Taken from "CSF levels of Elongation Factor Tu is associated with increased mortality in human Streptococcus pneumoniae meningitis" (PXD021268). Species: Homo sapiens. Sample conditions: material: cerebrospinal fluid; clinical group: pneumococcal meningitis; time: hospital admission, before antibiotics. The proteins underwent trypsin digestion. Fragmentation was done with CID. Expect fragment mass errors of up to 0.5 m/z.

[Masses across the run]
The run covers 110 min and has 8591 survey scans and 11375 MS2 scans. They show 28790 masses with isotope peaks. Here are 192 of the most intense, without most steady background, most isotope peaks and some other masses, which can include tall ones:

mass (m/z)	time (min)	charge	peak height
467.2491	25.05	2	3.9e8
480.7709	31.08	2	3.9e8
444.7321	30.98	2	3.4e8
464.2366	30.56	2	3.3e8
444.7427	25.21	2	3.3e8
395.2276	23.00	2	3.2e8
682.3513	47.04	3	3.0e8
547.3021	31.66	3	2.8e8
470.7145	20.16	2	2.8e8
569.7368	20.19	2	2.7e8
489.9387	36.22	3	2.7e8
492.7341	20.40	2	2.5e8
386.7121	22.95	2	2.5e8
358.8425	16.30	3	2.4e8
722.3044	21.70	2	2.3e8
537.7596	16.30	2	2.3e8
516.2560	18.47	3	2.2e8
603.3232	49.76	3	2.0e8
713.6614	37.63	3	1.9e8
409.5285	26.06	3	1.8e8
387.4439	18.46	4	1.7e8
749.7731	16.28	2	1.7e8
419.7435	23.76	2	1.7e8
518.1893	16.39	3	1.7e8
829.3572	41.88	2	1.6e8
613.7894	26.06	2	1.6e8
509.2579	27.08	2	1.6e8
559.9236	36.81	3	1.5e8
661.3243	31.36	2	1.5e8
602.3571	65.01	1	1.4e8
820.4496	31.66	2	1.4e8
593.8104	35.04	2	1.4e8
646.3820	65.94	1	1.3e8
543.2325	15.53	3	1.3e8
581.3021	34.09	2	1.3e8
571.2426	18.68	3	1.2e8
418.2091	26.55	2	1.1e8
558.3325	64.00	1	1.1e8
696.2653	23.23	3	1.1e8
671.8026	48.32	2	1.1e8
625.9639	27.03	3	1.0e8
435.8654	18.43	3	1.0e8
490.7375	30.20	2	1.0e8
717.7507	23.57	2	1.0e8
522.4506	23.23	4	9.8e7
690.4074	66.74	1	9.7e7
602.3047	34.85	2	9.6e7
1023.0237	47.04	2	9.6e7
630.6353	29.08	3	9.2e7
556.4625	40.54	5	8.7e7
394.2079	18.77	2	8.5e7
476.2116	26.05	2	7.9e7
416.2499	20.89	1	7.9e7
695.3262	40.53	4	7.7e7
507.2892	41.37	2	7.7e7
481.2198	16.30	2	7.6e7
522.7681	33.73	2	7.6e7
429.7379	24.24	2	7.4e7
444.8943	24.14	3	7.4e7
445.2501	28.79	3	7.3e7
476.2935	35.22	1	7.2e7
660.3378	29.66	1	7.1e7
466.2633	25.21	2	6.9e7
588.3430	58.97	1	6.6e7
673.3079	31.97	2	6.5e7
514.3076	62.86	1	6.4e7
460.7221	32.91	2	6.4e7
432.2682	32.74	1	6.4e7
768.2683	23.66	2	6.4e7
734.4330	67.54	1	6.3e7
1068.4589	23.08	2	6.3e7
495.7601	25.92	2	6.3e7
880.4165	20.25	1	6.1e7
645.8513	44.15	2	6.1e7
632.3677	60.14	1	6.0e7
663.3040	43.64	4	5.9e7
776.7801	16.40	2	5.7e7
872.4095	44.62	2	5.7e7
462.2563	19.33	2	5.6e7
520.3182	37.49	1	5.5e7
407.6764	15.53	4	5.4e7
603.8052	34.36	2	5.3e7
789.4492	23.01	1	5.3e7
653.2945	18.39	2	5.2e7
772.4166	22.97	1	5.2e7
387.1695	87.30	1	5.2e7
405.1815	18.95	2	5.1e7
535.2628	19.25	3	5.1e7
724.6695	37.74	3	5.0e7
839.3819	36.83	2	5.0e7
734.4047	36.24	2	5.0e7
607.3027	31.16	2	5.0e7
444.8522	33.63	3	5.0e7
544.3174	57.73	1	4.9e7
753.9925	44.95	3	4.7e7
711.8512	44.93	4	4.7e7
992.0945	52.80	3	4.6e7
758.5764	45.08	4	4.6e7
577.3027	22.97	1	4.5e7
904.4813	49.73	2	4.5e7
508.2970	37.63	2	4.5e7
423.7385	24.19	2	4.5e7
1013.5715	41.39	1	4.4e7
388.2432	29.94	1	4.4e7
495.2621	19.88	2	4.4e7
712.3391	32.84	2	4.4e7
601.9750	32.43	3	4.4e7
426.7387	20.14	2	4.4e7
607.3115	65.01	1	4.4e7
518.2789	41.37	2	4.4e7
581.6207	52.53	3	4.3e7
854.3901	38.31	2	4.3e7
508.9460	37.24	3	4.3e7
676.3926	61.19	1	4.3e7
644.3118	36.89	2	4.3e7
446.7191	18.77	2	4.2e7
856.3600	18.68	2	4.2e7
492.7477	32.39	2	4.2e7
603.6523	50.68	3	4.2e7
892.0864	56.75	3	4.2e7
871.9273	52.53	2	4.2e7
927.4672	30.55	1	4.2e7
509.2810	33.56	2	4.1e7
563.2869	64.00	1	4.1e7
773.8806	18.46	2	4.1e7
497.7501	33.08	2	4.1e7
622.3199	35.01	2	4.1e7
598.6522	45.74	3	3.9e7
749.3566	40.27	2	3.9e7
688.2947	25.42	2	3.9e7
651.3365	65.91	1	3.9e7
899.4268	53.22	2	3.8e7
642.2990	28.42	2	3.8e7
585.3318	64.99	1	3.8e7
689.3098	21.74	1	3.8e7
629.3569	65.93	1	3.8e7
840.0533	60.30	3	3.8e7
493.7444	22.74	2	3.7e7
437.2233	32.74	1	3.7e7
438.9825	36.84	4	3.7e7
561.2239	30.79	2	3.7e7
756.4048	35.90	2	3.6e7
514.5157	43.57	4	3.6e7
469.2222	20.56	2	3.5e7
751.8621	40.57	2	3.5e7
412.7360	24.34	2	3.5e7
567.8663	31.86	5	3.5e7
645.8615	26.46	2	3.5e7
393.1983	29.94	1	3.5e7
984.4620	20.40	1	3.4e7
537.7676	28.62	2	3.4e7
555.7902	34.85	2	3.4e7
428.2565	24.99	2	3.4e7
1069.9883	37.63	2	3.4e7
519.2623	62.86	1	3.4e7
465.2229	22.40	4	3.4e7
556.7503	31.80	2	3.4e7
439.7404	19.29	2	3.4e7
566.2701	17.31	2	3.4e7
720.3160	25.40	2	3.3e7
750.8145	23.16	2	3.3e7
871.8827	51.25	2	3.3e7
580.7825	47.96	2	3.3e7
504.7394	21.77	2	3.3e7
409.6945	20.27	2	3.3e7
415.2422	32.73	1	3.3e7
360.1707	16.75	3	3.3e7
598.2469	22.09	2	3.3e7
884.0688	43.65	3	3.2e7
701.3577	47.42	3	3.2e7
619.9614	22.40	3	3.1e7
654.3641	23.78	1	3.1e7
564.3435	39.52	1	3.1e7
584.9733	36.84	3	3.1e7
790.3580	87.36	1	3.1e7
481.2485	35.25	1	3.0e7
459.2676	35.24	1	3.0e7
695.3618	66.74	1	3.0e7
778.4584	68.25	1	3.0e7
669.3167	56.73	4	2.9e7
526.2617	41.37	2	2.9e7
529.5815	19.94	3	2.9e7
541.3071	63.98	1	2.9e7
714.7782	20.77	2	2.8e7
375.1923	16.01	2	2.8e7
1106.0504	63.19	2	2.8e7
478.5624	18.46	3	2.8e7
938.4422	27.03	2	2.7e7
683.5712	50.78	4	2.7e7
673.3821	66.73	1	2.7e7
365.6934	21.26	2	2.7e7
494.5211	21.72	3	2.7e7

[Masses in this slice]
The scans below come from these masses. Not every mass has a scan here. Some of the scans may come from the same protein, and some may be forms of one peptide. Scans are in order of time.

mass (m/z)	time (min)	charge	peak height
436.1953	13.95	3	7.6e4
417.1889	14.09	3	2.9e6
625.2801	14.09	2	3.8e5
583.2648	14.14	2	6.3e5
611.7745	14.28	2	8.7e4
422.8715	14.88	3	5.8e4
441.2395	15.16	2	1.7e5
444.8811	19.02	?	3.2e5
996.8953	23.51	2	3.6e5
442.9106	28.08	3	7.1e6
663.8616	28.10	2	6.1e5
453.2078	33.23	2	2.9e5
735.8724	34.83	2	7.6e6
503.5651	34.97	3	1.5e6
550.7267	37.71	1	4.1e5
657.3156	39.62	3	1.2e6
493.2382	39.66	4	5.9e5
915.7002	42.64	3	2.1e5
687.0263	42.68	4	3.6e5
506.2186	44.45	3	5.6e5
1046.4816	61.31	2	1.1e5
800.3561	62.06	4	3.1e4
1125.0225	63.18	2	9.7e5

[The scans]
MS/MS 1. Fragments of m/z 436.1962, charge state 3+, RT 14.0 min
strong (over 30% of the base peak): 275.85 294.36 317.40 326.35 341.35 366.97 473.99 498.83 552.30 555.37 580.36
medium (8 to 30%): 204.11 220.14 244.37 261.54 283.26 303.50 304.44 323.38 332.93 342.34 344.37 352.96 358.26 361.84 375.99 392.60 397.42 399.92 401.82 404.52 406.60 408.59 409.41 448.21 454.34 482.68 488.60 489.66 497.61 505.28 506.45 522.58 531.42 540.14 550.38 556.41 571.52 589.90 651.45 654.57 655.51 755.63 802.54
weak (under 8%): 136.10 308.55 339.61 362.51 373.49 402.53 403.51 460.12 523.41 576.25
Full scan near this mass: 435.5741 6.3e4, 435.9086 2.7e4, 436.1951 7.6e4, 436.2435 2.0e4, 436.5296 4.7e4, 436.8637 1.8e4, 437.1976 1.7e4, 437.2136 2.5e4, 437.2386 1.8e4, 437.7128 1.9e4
Ions assigned: -
First choice: unidentified

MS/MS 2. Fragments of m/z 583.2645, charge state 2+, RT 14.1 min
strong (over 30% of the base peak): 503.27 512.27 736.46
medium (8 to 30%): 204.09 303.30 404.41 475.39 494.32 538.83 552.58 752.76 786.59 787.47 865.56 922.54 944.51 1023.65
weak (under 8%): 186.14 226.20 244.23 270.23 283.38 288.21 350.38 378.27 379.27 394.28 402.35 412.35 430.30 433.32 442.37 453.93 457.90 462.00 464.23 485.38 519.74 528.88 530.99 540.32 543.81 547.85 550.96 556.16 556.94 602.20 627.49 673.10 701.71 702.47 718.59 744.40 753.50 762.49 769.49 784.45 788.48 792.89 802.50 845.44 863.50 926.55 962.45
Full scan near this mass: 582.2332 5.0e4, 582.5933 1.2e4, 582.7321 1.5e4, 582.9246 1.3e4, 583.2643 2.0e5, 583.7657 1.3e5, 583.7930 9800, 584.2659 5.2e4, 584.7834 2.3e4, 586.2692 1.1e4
Ions assigned:
ion	m/z
y2	204.09
y3	303.30
y4	404.41
y5	475.39
y7	736.46
y8	865.56
y8^2	433.32
y9	922.54
y10	1023.65
y10^2	512.27
y11^2	547.85
b3	244.23
b5	430.30
b8	762.49
b9	863.50
b10	962.45
y2-H2O	186.14
y10-H2O^2	503.27
y11-H2O^2	538.83
b3-H2O	226.20
b4-H2O	283.38
b5-H2O	412.35
b8-H2O	744.40
b9-H2O	845.44
b10-H2O	944.51
First choice: AATGEC[Carbamidomethyl]TATVGK, 99%

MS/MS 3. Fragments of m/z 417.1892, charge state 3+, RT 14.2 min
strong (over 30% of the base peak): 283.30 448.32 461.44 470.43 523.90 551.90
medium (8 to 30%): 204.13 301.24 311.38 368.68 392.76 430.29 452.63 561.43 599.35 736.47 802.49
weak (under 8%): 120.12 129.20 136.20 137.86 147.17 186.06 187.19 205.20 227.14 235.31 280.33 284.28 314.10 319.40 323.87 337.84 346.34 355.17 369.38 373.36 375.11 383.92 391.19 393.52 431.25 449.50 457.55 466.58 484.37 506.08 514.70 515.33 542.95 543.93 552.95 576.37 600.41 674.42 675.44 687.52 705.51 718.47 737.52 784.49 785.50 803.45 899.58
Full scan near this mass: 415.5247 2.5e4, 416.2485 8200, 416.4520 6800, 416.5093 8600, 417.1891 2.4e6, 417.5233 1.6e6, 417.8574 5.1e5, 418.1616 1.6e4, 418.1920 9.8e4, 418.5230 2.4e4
Ions assigned:
ion	m/z
y1	147.17
y2	204.13
y3	319.40
y5	576.37
y6	705.51
y8^2	470.43
y9^2	551.90
b5	674.42
b5^2	337.84
b8^2	523.90
y1-H2O	129.20
y3-H2O	301.24
y8-H2O^2	461.44
a2	283.30
b2 or b7^3	311.38
b6-H2O^2 or y7-H2O^2	392.76
b3-H2O or y4-H2O	430.29
y4 or b3	448.32
y7 or b6	802.49
Imm-Y	136.20
b5+i	675.44
First choice: FYHPEKEDGK, 99%

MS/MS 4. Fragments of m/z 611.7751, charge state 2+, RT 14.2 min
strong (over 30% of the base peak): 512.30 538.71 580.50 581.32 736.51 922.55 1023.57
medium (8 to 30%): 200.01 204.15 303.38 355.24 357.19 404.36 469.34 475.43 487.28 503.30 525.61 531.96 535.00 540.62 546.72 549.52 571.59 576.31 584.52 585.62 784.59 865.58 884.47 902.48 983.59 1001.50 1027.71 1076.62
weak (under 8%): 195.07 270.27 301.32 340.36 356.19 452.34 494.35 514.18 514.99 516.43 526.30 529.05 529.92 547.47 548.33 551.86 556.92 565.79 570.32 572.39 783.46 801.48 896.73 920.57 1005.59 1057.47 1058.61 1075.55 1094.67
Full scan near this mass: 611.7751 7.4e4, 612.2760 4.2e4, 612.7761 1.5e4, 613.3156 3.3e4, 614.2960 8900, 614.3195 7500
Compared with scan 2, this peptide measures about 57.02 Da heavier. Recurring here: that scan's y3, y4, y5, y7, y8, y9, y10 and y10^2. Shifted by that mass: scan 2's b3 to 301.32, b5 to 487.28, b9 to 920.57.
Ions assigned:
ion	m/z
y2	204.15
y3	303.38
y4	404.36
y5	475.43
y6	576.31
y7	736.51
y8	865.58
y9	922.55
y10	1023.57
y10^2	512.30
y11	1094.67
b3	301.32
b5	487.28
b9	920.57
b11	1076.62
y10-H2O	1005.59
y10-H2O^2	503.30
b4-H2O	340.36
b5-H2O	469.34
b8-H2O	801.48
b9-H2O	902.48
b10-H2O	1001.50
b11-H2O	1058.61
First choice: [Carbamidomethyl]-AATGEC[Carbamidomethyl]TATVGK, 60%

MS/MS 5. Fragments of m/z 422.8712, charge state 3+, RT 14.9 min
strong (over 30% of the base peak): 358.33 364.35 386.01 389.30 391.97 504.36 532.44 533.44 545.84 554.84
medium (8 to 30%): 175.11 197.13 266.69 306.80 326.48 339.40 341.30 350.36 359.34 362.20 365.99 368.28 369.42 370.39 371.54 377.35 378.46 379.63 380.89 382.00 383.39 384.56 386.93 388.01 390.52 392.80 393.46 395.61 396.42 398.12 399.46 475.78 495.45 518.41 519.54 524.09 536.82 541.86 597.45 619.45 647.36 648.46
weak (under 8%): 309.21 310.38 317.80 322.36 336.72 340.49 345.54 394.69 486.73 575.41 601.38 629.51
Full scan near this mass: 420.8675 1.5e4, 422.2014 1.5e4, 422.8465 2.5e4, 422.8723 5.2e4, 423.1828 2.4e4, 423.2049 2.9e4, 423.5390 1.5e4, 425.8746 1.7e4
Ions assigned:
ion	m/z
y1	175.11
y2	322.36
y4	532.44
y5	619.45
y5^2	310.38
y7^2	475.78
y7^3	317.80
y8^2	504.36
y8^3	336.72
y9^2	554.84
b6	648.46
b7^2	368.28
y5-H2O	601.38
First choice: GTTGH[Carbamidomethyl]HSPLFR, 50%; else GTTGHH[Carbamidomethyl]SPLFR, 25%

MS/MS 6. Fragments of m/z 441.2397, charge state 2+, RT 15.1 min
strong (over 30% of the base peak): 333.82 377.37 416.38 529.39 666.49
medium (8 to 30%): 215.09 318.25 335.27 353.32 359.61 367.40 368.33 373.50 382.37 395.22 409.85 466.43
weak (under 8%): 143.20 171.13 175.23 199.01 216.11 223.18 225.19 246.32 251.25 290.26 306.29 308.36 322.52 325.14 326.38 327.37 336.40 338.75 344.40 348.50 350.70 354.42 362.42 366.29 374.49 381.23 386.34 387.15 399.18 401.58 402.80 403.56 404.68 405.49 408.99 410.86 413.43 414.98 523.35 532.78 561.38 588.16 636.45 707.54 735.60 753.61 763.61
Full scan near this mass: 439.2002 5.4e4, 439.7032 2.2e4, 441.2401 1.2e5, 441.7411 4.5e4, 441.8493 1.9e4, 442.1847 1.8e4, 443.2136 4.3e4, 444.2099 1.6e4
Ions assigned:
ion	m/z
y1	175.23
y2	246.32
y3	359.61
y4	416.38
y5	529.39
y6	666.49
y6^2	333.82
y7	753.61
y7^2	377.37
b3	353.32
b4	466.43
b5	523.35
b6	636.45
b7	707.54
y7-H2O	735.60
b3-H2O	335.27
b3+i	354.42
First choice: [Carbamidomethyl]-ASHLGLAR, 85%

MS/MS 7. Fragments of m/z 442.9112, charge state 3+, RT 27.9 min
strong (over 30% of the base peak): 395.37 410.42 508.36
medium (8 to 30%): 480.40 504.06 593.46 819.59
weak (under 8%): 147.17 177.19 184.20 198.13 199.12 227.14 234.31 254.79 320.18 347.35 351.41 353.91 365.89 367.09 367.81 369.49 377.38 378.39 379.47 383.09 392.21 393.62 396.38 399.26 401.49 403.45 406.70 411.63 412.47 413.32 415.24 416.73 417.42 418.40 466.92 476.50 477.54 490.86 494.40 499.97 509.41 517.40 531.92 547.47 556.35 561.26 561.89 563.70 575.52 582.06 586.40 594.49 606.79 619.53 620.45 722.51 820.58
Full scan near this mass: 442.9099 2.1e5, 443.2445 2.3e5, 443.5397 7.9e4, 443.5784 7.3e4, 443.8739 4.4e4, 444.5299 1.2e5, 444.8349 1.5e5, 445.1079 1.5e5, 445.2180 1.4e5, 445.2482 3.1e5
Ions assigned:
ion	m/z
y3	347.35
y4	494.40
y5	593.46
y6	722.51
y7	819.59
y7^2	410.42
y8^2	466.92
b3	395.37
b4	508.36
b4^2	254.79
b6^2	367.81
b7^2	417.42
b8^2	490.86
b9^2	547.47
a4	480.40
b3+i	396.38
b4+i	509.41
y5+i	594.49
y7+i	820.58
First choice: RTHLPEVFLSK, 99%

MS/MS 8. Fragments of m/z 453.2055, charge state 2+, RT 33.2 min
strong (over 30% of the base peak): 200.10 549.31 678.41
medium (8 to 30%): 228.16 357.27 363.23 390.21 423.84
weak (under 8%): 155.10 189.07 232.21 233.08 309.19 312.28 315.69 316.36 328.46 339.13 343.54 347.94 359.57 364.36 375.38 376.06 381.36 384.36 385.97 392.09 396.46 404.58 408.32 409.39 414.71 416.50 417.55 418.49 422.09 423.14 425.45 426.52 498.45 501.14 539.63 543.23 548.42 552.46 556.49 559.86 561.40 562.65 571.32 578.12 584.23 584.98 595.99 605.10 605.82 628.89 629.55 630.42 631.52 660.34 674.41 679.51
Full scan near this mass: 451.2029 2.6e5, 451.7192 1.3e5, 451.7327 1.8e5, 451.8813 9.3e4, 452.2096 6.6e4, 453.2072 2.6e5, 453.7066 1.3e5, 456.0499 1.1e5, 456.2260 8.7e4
Ions assigned:
ion	m/z
y2	232.21
y3	363.23
y4	549.31
y5	678.41
b2	228.16
b3	357.27
b4	543.23
b5	674.41
y5-H2O	660.34
b3-H2O	339.13
a2	200.10
y3+i	364.36
y5+i	679.51
First choice: [Carbamidomethyl]-GLEWMGR, 85%

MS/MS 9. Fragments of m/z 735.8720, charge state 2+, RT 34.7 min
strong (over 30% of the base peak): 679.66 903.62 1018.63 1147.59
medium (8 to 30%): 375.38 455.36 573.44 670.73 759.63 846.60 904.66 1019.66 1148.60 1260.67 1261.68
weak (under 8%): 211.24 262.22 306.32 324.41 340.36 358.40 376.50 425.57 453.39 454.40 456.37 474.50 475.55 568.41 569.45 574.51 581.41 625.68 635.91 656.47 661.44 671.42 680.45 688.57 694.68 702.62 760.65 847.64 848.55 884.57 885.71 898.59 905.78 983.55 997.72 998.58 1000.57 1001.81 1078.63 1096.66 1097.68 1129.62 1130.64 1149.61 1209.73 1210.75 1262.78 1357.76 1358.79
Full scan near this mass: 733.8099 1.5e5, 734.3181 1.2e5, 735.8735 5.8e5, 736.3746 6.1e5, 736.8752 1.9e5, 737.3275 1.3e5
Ions assigned:
ion	m/z
y2	262.22
y3	375.38
y4	474.50
y5	573.44
y6	702.62
y7	759.63
y8	846.60
y9	903.62
y10	1018.63
y11	1147.59
y12	1260.67
y13	1357.76
y13^2	679.66
b2	211.24
b3	324.41
b4	453.39
b5	568.41
b10	997.72
b11	1096.66
b12	1209.73
y9-H2O	885.71
y11-H2O	1129.62
y13-H2O^2	670.73
y3+i	376.50
b4+i	454.40
y4+i	475.55
b5+i	569.45
y7+i	760.65
y8+i	847.64
y9+i	904.66
y10+i	1019.66
b11+i	1097.68
y11+i	1148.60
b12+i	1210.75
y12+i	1261.68
y13+i	1358.79
First choice: IPIEDGSGEVVLSR, 99%

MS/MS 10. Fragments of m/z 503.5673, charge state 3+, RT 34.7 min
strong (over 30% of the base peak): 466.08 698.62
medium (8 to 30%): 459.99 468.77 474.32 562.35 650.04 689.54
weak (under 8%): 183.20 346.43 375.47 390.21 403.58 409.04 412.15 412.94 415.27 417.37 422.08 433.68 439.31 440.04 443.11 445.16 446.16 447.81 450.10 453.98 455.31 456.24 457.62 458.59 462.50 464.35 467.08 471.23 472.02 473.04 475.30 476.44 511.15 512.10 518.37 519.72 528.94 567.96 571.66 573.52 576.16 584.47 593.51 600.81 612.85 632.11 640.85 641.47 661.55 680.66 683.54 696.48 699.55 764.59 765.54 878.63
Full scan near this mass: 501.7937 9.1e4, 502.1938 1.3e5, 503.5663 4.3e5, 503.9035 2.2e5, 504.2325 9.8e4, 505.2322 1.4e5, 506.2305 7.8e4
Ions assigned: -
First choice: unassigned

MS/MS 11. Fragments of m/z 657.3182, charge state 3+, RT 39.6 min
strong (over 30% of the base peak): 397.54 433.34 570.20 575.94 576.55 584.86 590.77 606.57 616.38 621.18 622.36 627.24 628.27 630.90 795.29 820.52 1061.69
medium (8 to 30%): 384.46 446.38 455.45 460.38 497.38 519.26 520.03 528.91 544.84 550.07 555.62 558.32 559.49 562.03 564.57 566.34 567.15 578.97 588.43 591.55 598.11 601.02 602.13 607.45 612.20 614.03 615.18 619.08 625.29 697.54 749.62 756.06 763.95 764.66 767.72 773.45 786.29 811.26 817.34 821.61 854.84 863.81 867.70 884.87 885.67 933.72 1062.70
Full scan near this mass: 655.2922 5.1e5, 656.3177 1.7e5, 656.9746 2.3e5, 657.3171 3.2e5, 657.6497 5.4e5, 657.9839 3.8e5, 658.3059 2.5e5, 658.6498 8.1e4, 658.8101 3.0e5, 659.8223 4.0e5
Ions assigned:
ion	m/z
y4	460.38
y5	559.49
y7	820.52
y9	1061.69
y14^2	817.34
y15^2	885.67
y15^3	590.77
b8^2	455.45
b9^2	519.26
b10^2	575.94
b13^2	756.06
y7+i	821.61
y9+i	1062.70
First choice: SLHTLFGDKLC[Carbamidomethyl]TVATLR with a calcium ion in place of two protons (+37.947 Da); the site is not settled, 90%

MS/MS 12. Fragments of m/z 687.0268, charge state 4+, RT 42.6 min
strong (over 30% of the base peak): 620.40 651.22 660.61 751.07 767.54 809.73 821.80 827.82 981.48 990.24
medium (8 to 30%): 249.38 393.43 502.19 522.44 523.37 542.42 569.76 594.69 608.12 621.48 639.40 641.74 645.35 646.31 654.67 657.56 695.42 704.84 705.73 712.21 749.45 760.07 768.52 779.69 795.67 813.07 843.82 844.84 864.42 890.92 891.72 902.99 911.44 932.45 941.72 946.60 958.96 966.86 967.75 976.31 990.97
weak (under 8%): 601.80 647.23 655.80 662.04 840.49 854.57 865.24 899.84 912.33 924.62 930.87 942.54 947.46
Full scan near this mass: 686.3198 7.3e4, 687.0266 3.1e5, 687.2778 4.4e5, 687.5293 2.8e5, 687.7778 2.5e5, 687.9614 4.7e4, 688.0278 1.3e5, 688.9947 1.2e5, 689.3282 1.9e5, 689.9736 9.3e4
Ions assigned:
ion	m/z
y3	393.43
y4	522.44
y6	795.67
y7	924.62
y11^2	695.42
y12^2	760.07
y13^2	809.73
y14^2	890.92
y15^2	941.72
y16^2	990.24
b5	620.40
b6	767.54
b15^2	911.44
b16^2	976.31
y12-H2O^2	751.07
b6-H2O	749.45
y4+i	523.37
b5+i	621.48
b6+i	768.52
First choice: HQPQEFPTYVEPTNDEIC[Carbamidomethyl]EAFR with a calcium ion in place of two protons (+37.947 Da) (unlocalised), 90%

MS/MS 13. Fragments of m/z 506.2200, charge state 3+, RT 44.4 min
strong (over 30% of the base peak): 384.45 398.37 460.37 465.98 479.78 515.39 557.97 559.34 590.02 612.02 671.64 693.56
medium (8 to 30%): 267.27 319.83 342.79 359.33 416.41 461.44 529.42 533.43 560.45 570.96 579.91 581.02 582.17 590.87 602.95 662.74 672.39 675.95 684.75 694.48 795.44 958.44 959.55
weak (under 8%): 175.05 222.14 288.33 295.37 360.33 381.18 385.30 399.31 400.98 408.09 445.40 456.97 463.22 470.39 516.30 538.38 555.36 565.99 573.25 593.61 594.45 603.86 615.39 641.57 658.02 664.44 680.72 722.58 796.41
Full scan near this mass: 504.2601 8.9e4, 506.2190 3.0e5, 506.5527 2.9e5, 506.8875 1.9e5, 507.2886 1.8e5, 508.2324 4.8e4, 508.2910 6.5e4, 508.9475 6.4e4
Ions assigned:
ion	m/z
y1	175.05
y2	288.33
y3	359.33
y4	460.37
y5	559.34
y6	722.58
y7^2	445.40
y9^2	555.36
y10^2	612.02
y11^2	693.56
b6	795.44
b6^2	398.37
b7	958.44
b7^2	479.78
b8^2	529.42
b9^2	579.91
b10^2	615.39
b11^2	671.64
y10-H2O^2	602.95
b9-H2O^2	570.96
a2	267.27
y3+i	360.33
y4+i	461.44
y5+i	560.45
b6+i	796.41
b7+i	959.55
First choice: MYLGYEYVTAIR with a calcium ion in place of two protons (+37.947 Da) (unlocalised), 90%

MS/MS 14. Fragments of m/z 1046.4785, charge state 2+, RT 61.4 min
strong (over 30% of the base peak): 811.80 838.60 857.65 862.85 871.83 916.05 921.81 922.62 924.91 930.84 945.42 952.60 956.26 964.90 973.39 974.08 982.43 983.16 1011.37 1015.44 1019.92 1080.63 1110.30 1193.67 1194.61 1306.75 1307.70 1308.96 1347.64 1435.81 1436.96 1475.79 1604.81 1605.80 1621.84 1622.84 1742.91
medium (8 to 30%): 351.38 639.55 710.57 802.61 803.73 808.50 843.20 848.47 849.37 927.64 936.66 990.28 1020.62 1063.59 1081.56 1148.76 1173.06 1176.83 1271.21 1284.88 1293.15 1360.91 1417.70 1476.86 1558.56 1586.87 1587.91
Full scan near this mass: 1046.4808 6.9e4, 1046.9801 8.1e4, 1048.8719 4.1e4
Ions assigned:
ion	m/z
y3	351.38
y11	1284.88
y12	1435.81
y13	1621.84
y13^2	811.80
y15^2	924.91
y16^2	982.43
b6	808.50
b9	1148.76
b11	1347.64
b12	1475.79
b13	1604.81
y12-H2O	1417.70
y13-H2O^2	802.61
b5-H2O	639.55
b13-H2O	1586.87
y12+i	1436.96
b12+i	1476.86
b13-H2O+i	1587.91
b13+i	1605.80
First choice: EDLIWELLNQAQEHFGK plus a sodium ion in place of a proton (+21.982 Da), site not determined, 90%

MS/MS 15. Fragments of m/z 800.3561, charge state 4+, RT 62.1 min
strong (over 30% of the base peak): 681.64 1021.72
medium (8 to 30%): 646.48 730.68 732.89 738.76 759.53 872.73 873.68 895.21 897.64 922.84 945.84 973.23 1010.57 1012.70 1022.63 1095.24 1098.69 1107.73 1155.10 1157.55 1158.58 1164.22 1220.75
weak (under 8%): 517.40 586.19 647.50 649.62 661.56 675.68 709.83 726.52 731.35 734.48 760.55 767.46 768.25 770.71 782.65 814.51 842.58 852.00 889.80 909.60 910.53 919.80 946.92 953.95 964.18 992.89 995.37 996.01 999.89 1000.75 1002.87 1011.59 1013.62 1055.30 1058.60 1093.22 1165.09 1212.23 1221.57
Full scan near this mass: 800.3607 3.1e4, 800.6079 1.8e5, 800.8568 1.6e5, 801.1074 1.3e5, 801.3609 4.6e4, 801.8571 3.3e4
Ions assigned:
ion	m/z
y4	517.40
y5	646.48
y6	759.53
y7	872.73
y15^2	922.84
y16^2	973.23
y17^2	1021.72
y18^2	1095.24
b6	734.48
b7	897.64
b8	1010.57
b9	1157.55
b18^2	1107.73
b19^2	1164.22
b20^2	1220.75
y17-H2O^2	1012.70
b18-H2O^2	1098.69
b19-H2O^2	1155.10
y5+i	647.50
y6+i	760.55
y7+i	873.68
b8+i	1011.59
b9+i	1158.58
First choice: DVDKEFYLFPTVFDENESLLLEDNIR with a calcium ion in place of two protons (+37.947 Da); the site is not settled, 90%

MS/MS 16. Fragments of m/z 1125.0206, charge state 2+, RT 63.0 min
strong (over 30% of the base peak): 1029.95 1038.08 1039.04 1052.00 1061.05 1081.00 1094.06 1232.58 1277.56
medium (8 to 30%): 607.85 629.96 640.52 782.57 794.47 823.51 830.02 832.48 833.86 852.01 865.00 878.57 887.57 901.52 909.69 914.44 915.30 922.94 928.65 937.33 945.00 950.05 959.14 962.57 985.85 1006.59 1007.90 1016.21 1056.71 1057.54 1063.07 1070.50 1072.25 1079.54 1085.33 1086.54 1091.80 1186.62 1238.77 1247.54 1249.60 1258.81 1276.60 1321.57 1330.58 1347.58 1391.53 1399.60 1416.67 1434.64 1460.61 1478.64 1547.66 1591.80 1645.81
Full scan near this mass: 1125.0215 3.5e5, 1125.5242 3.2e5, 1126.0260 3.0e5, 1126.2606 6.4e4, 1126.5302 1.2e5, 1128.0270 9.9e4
Ions assigned:
ion	m/z
y9	928.65
y11	1238.77
y12	1391.53
y13	1478.64
y14	1591.80
y18^2	1039.04
b11	1321.57
b15	1645.81
y13-H2O	1460.61
First choice: ATLVC[Carbamidomethyl]LISDFYPGAVTVAWK, carrying a calcium ion in place of two protons (+37.947 Da) at an undetermined site, 40%

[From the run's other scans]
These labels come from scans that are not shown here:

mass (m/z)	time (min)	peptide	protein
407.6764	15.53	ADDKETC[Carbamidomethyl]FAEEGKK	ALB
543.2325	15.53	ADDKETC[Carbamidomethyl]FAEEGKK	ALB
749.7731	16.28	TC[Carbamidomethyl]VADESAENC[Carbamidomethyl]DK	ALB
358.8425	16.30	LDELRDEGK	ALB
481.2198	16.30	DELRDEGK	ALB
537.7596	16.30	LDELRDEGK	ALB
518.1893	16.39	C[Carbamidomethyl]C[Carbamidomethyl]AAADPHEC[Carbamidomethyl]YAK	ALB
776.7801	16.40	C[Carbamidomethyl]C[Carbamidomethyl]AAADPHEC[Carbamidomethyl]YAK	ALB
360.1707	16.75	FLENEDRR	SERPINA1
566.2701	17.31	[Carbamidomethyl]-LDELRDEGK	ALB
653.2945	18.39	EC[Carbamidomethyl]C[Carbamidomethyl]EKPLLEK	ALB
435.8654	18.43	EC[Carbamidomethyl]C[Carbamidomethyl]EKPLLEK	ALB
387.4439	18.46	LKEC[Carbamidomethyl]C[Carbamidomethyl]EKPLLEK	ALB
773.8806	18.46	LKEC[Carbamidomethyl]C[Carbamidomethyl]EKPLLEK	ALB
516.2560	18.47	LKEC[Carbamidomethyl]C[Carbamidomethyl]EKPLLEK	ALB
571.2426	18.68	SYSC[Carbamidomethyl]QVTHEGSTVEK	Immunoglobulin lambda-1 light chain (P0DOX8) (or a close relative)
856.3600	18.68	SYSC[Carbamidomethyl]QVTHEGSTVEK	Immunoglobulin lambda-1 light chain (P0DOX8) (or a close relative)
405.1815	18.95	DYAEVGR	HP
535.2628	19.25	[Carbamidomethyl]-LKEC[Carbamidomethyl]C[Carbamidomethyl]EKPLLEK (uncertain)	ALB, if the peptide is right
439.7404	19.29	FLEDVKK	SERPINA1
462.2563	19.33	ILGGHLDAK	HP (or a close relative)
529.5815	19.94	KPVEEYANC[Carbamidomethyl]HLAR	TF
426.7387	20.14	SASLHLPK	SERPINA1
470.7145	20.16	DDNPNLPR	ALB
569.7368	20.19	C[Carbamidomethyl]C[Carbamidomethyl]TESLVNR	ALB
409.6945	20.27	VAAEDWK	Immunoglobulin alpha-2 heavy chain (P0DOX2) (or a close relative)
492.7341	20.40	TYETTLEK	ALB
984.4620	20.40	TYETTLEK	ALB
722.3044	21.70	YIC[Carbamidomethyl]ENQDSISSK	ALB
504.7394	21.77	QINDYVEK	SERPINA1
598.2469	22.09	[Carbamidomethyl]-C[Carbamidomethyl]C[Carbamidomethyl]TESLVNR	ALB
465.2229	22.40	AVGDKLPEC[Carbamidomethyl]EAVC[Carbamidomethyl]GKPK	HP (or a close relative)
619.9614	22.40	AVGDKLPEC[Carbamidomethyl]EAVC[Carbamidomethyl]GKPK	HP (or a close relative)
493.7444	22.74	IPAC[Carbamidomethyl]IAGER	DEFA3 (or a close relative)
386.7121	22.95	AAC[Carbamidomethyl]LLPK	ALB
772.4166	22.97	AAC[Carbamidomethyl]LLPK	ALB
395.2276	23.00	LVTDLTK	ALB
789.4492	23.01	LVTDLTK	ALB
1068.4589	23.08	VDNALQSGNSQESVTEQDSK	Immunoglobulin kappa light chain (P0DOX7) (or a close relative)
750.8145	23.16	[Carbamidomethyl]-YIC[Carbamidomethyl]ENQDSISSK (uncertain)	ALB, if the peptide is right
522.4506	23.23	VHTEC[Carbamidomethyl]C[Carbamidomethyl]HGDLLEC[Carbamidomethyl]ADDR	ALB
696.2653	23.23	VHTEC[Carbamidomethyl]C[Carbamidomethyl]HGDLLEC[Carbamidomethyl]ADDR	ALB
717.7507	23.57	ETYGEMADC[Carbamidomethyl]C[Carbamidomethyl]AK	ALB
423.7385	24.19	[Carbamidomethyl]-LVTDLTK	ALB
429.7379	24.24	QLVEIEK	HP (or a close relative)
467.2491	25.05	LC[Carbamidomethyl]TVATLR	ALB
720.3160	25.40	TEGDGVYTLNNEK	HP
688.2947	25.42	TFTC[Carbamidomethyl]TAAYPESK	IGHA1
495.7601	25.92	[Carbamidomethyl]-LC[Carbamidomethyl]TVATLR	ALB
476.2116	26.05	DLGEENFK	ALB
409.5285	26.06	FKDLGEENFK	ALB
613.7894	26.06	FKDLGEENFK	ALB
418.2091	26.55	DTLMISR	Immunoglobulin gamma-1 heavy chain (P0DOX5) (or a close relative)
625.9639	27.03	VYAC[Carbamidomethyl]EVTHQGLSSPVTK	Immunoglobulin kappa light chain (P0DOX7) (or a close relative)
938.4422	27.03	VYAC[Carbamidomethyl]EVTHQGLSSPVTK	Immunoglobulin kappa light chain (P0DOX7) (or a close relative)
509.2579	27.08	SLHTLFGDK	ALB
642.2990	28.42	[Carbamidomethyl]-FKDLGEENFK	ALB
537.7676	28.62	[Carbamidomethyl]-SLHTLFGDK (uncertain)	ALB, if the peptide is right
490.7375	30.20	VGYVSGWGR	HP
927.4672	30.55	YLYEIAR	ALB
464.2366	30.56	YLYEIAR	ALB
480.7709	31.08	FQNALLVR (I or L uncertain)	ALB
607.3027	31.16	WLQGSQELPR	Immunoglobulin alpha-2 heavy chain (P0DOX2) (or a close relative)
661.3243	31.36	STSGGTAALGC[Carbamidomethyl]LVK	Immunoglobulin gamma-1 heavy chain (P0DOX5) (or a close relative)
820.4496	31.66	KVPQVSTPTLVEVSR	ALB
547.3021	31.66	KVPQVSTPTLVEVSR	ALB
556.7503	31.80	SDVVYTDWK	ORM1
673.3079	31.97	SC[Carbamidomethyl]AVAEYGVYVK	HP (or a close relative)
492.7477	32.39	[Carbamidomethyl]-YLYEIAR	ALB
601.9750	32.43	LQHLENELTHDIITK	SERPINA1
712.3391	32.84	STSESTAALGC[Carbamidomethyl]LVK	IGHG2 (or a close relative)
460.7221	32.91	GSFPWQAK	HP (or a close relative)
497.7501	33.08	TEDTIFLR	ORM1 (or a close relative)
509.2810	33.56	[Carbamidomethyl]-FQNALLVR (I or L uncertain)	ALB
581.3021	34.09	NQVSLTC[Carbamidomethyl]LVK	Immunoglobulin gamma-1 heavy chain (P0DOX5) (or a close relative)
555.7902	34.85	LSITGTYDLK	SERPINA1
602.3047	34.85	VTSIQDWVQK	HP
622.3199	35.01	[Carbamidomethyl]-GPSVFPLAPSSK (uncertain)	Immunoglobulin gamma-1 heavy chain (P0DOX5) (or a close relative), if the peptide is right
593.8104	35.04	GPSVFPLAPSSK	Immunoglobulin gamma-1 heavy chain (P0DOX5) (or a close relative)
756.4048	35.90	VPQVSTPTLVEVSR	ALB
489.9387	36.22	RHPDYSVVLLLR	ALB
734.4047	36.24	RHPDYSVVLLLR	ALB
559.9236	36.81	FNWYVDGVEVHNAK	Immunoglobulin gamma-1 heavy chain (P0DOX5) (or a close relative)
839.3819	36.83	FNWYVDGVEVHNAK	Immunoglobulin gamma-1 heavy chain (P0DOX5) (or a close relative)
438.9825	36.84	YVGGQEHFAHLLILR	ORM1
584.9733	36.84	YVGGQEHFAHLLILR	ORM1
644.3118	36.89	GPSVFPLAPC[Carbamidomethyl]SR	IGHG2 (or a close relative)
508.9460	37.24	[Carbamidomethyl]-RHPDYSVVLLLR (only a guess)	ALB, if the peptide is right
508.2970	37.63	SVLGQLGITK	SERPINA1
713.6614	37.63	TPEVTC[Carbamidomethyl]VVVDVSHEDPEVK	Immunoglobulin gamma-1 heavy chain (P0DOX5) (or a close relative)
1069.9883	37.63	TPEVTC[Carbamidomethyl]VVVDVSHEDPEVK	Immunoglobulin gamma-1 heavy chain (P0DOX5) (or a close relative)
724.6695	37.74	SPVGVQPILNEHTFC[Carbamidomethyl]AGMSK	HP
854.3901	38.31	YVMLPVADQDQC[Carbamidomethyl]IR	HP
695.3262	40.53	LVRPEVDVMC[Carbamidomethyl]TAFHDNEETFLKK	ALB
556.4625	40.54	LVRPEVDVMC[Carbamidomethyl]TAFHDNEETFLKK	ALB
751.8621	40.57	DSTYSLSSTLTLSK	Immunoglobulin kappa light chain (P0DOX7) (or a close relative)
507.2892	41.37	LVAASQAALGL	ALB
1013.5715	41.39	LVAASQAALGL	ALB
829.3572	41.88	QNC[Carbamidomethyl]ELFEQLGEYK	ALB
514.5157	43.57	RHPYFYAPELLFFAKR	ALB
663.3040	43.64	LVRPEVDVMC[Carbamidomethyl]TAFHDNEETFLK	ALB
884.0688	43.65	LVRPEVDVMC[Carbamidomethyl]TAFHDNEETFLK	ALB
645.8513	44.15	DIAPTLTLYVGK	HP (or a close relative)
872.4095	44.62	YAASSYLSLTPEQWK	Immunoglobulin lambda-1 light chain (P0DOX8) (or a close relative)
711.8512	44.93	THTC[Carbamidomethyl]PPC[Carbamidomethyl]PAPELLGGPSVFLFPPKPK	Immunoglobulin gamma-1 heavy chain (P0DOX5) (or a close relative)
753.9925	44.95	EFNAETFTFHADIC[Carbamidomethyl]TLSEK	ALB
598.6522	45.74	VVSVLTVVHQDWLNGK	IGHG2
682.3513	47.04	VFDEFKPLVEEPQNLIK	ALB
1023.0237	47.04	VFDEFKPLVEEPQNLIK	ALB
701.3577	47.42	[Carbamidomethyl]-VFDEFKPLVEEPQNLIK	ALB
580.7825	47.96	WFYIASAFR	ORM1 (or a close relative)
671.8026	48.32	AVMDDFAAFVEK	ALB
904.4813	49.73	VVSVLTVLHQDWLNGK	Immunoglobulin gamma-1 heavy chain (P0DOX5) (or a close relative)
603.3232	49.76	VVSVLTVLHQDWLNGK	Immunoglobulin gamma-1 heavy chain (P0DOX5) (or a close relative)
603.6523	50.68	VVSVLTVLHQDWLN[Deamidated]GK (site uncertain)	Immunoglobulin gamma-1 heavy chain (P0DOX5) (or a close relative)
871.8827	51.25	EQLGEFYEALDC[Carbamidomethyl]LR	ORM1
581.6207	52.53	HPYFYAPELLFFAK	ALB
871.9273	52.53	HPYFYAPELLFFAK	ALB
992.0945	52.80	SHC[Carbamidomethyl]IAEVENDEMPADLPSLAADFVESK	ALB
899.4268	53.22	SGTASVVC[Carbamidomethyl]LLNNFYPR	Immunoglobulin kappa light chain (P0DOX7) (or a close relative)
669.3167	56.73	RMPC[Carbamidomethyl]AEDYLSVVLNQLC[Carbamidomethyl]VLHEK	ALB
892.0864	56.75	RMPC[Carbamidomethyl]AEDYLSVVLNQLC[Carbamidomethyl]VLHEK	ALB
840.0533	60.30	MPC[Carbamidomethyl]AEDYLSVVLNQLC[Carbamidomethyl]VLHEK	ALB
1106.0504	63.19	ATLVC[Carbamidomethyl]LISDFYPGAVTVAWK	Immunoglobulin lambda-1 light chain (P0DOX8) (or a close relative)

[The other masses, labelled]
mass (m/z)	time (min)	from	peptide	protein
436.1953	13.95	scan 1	unknown	-
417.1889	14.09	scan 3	FYHPEKEDGK	C3
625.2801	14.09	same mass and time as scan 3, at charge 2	FYHPEKEDGK	C3
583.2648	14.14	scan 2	AATGEC[Carbamidomethyl]TATVGK	KNG1
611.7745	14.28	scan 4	[Carbamidomethyl]-AATGEC[Carbamidomethyl]TATVGK (uncertain)	KNG1, if the peptide is right
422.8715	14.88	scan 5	GTTGH[Carbamidomethyl]HSPLFR (uncertain)	CHI3L1, if the peptide is right
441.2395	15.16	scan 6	[Carbamidomethyl]-ASHLGLAR	C3
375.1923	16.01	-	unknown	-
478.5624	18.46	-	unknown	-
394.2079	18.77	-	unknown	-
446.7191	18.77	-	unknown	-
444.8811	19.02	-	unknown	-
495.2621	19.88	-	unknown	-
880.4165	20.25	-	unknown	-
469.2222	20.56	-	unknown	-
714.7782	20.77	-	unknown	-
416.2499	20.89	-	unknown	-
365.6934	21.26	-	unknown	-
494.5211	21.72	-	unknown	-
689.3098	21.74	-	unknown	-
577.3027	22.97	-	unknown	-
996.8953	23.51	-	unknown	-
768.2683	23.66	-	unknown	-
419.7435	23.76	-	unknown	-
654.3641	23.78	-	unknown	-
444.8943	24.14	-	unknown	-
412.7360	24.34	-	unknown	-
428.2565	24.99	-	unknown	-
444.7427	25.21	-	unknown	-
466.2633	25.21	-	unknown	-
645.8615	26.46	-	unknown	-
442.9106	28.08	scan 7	RTHLPEVFLSK	GC
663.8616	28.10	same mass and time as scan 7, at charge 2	RTHLPEVFLSK	GC
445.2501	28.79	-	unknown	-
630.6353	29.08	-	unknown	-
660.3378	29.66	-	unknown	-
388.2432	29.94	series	probably a PEG-type polymer or detergent, one of a series 44.026 Da apart in neutral mass	-
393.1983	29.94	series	probably a PEG-type polymer or detergent, one of a series 44.026 Da apart in neutral mass	-
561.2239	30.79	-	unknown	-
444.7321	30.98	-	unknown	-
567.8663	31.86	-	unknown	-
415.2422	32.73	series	probably a PEG-type polymer or detergent, one of a series 44.026 Da apart in neutral mass	-
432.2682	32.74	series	probably a PEG-type polymer or detergent, one of a series 44.026 Da apart in neutral mass	-
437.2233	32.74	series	probably a PEG-type polymer or detergent, one of a series 44.026 Da apart in neutral mass	-
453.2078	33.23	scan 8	[Carbamidomethyl]-GLEWMGR	IGHV5-10-1
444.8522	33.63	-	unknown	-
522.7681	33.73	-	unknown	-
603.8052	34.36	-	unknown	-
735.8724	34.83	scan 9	IPIEDGSGEVVLSR	C3
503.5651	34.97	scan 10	unknown	-
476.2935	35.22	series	probably a PEG-type polymer or detergent, one of a series 44.026 Da apart in neutral mass	-
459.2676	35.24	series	probably a PEG-type polymer or detergent, one of a series 44.026 Da apart in neutral mass	-
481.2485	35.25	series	probably a PEG-type polymer or detergent, one of a series 44.026 Da apart in neutral mass	-
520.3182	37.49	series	probably a PEG-type polymer or detergent, one of a series 44.026 Da apart in neutral mass	-
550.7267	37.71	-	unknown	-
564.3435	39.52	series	probably a PEG-type polymer or detergent, one of a series 44.026 Da apart in neutral mass	-
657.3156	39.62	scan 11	SLHTLFGDKLC[Carbamidomethyl]TVATLR, carrying a calcium ion in place of two protons (+37.947 Da) at an undetermined site	ALB
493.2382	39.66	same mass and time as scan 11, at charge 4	SLHTLFGDKLC[Carbamidomethyl]TVATLR plus a calcium ion in place of two protons (+37.947 Da), site not determined	ALB
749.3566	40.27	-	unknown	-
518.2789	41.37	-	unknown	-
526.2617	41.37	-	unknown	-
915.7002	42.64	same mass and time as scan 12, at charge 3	HQPQEFPTYVEPTNDEIC[Carbamidomethyl]EAFR, carrying a calcium ion in place of two protons (+37.947 Da) at an undetermined site	GC
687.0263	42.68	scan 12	HQPQEFPTYVEPTNDEIC[Carbamidomethyl]EAFR + a calcium ion in place of two protons (+37.947 Da) (site open)	GC
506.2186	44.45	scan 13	MYLGYEYVTAIR, carrying a calcium ion in place of two protons (+37.947 Da) at an undetermined site	TF
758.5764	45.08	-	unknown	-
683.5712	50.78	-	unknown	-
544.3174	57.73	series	probably a PEG-type polymer or detergent, one of a series 44.026 Da apart in neutral mass	-
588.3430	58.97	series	probably a PEG-type polymer or detergent, one of a series 44.026 Da apart in neutral mass	-
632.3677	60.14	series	probably a PEG-type polymer or detergent, one of a series 44.026 Da apart in neutral mass	-
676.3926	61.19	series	probably a PEG-type polymer or detergent, one of a series 44.026 Da apart in neutral mass	-
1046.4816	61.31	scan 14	EDLIWELLNQAQEHFGK + a sodium ion in place of a proton (+21.982 Da) (site open)	TF
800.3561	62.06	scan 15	DVDKEFYLFPTVFDENESLLLEDNIR with a calcium ion in place of two protons (+37.947 Da) (unlocalised)	CP
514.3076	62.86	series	probably a PEG-type polymer or detergent, one of a series 44.026 Da apart in neutral mass	-
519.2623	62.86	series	probably a PEG-type polymer or detergent, one of a series 44.026 Da apart in neutral mass	-
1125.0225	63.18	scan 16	ATLVC[Carbamidomethyl]LISDFYPGAVTVAWK, carrying a calcium ion in place of two protons (+37.947 Da) at an undetermined site (only a guess)	Immunoglobulin lambda-1 light chain (P0DOX8) (or a close relative), if the peptide is right
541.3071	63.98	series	probably a PEG-type polymer or detergent, one of a series 44.026 Da apart in neutral mass	-
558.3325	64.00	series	probably a PEG-type polymer or detergent, one of a series 44.026 Da apart in neutral mass	-
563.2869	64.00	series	probably a PEG-type polymer or detergent, one of a series 44.026 Da apart in neutral mass	-
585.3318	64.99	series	probably a PEG-type polymer or detergent, one of a series 44.026 Da apart in neutral mass	-
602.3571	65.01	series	probably a PEG-type polymer or detergent, one of a series 44.026 Da apart in neutral mass	-
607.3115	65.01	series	probably a PEG-type polymer or detergent, one of a series 44.026 Da apart in neutral mass	-
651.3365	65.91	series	probably a PEG-type polymer or detergent, one of a series 44.026 Da apart in neutral mass	-
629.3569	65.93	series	probably a PEG-type polymer or detergent, one of a series 44.026 Da apart in neutral mass	-
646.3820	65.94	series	probably a PEG-type polymer or detergent, one of a series 44.026 Da apart in neutral mass	-
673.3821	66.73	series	probably a PEG-type polymer or detergent, one of a series 44.026 Da apart in neutral mass	-
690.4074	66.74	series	probably a PEG-type polymer or detergent, one of a series 44.026 Da apart in neutral mass	-
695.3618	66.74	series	probably a PEG-type polymer or detergent, one of a series 44.026 Da apart in neutral mass	-
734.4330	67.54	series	probably a PEG-type polymer or detergent, one of a series 44.026 Da apart in neutral mass	-
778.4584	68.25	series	probably a PEG-type polymer or detergent, one of a series 44.026 Da apart in neutral mass	-
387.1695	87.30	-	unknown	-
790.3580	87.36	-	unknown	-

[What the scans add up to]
- Scans 3, 6 and 9: 3 peptides of Complement C3 (C3, P01024). These scans cover residues 291-304, 741-748 and 1492-1501 of its 1663 residues.
- Scans 7 and 12: 2 peptides of Vitamin D-binding protein (GC, P02774). These scans cover residues 128-149 and 353-363 of its 474 residues.
- Scans 13 and 14: 2 peptides of Serotransferrin (TF, P02787). These scans cover residues 279-295 and 332-343 of its 698 residues.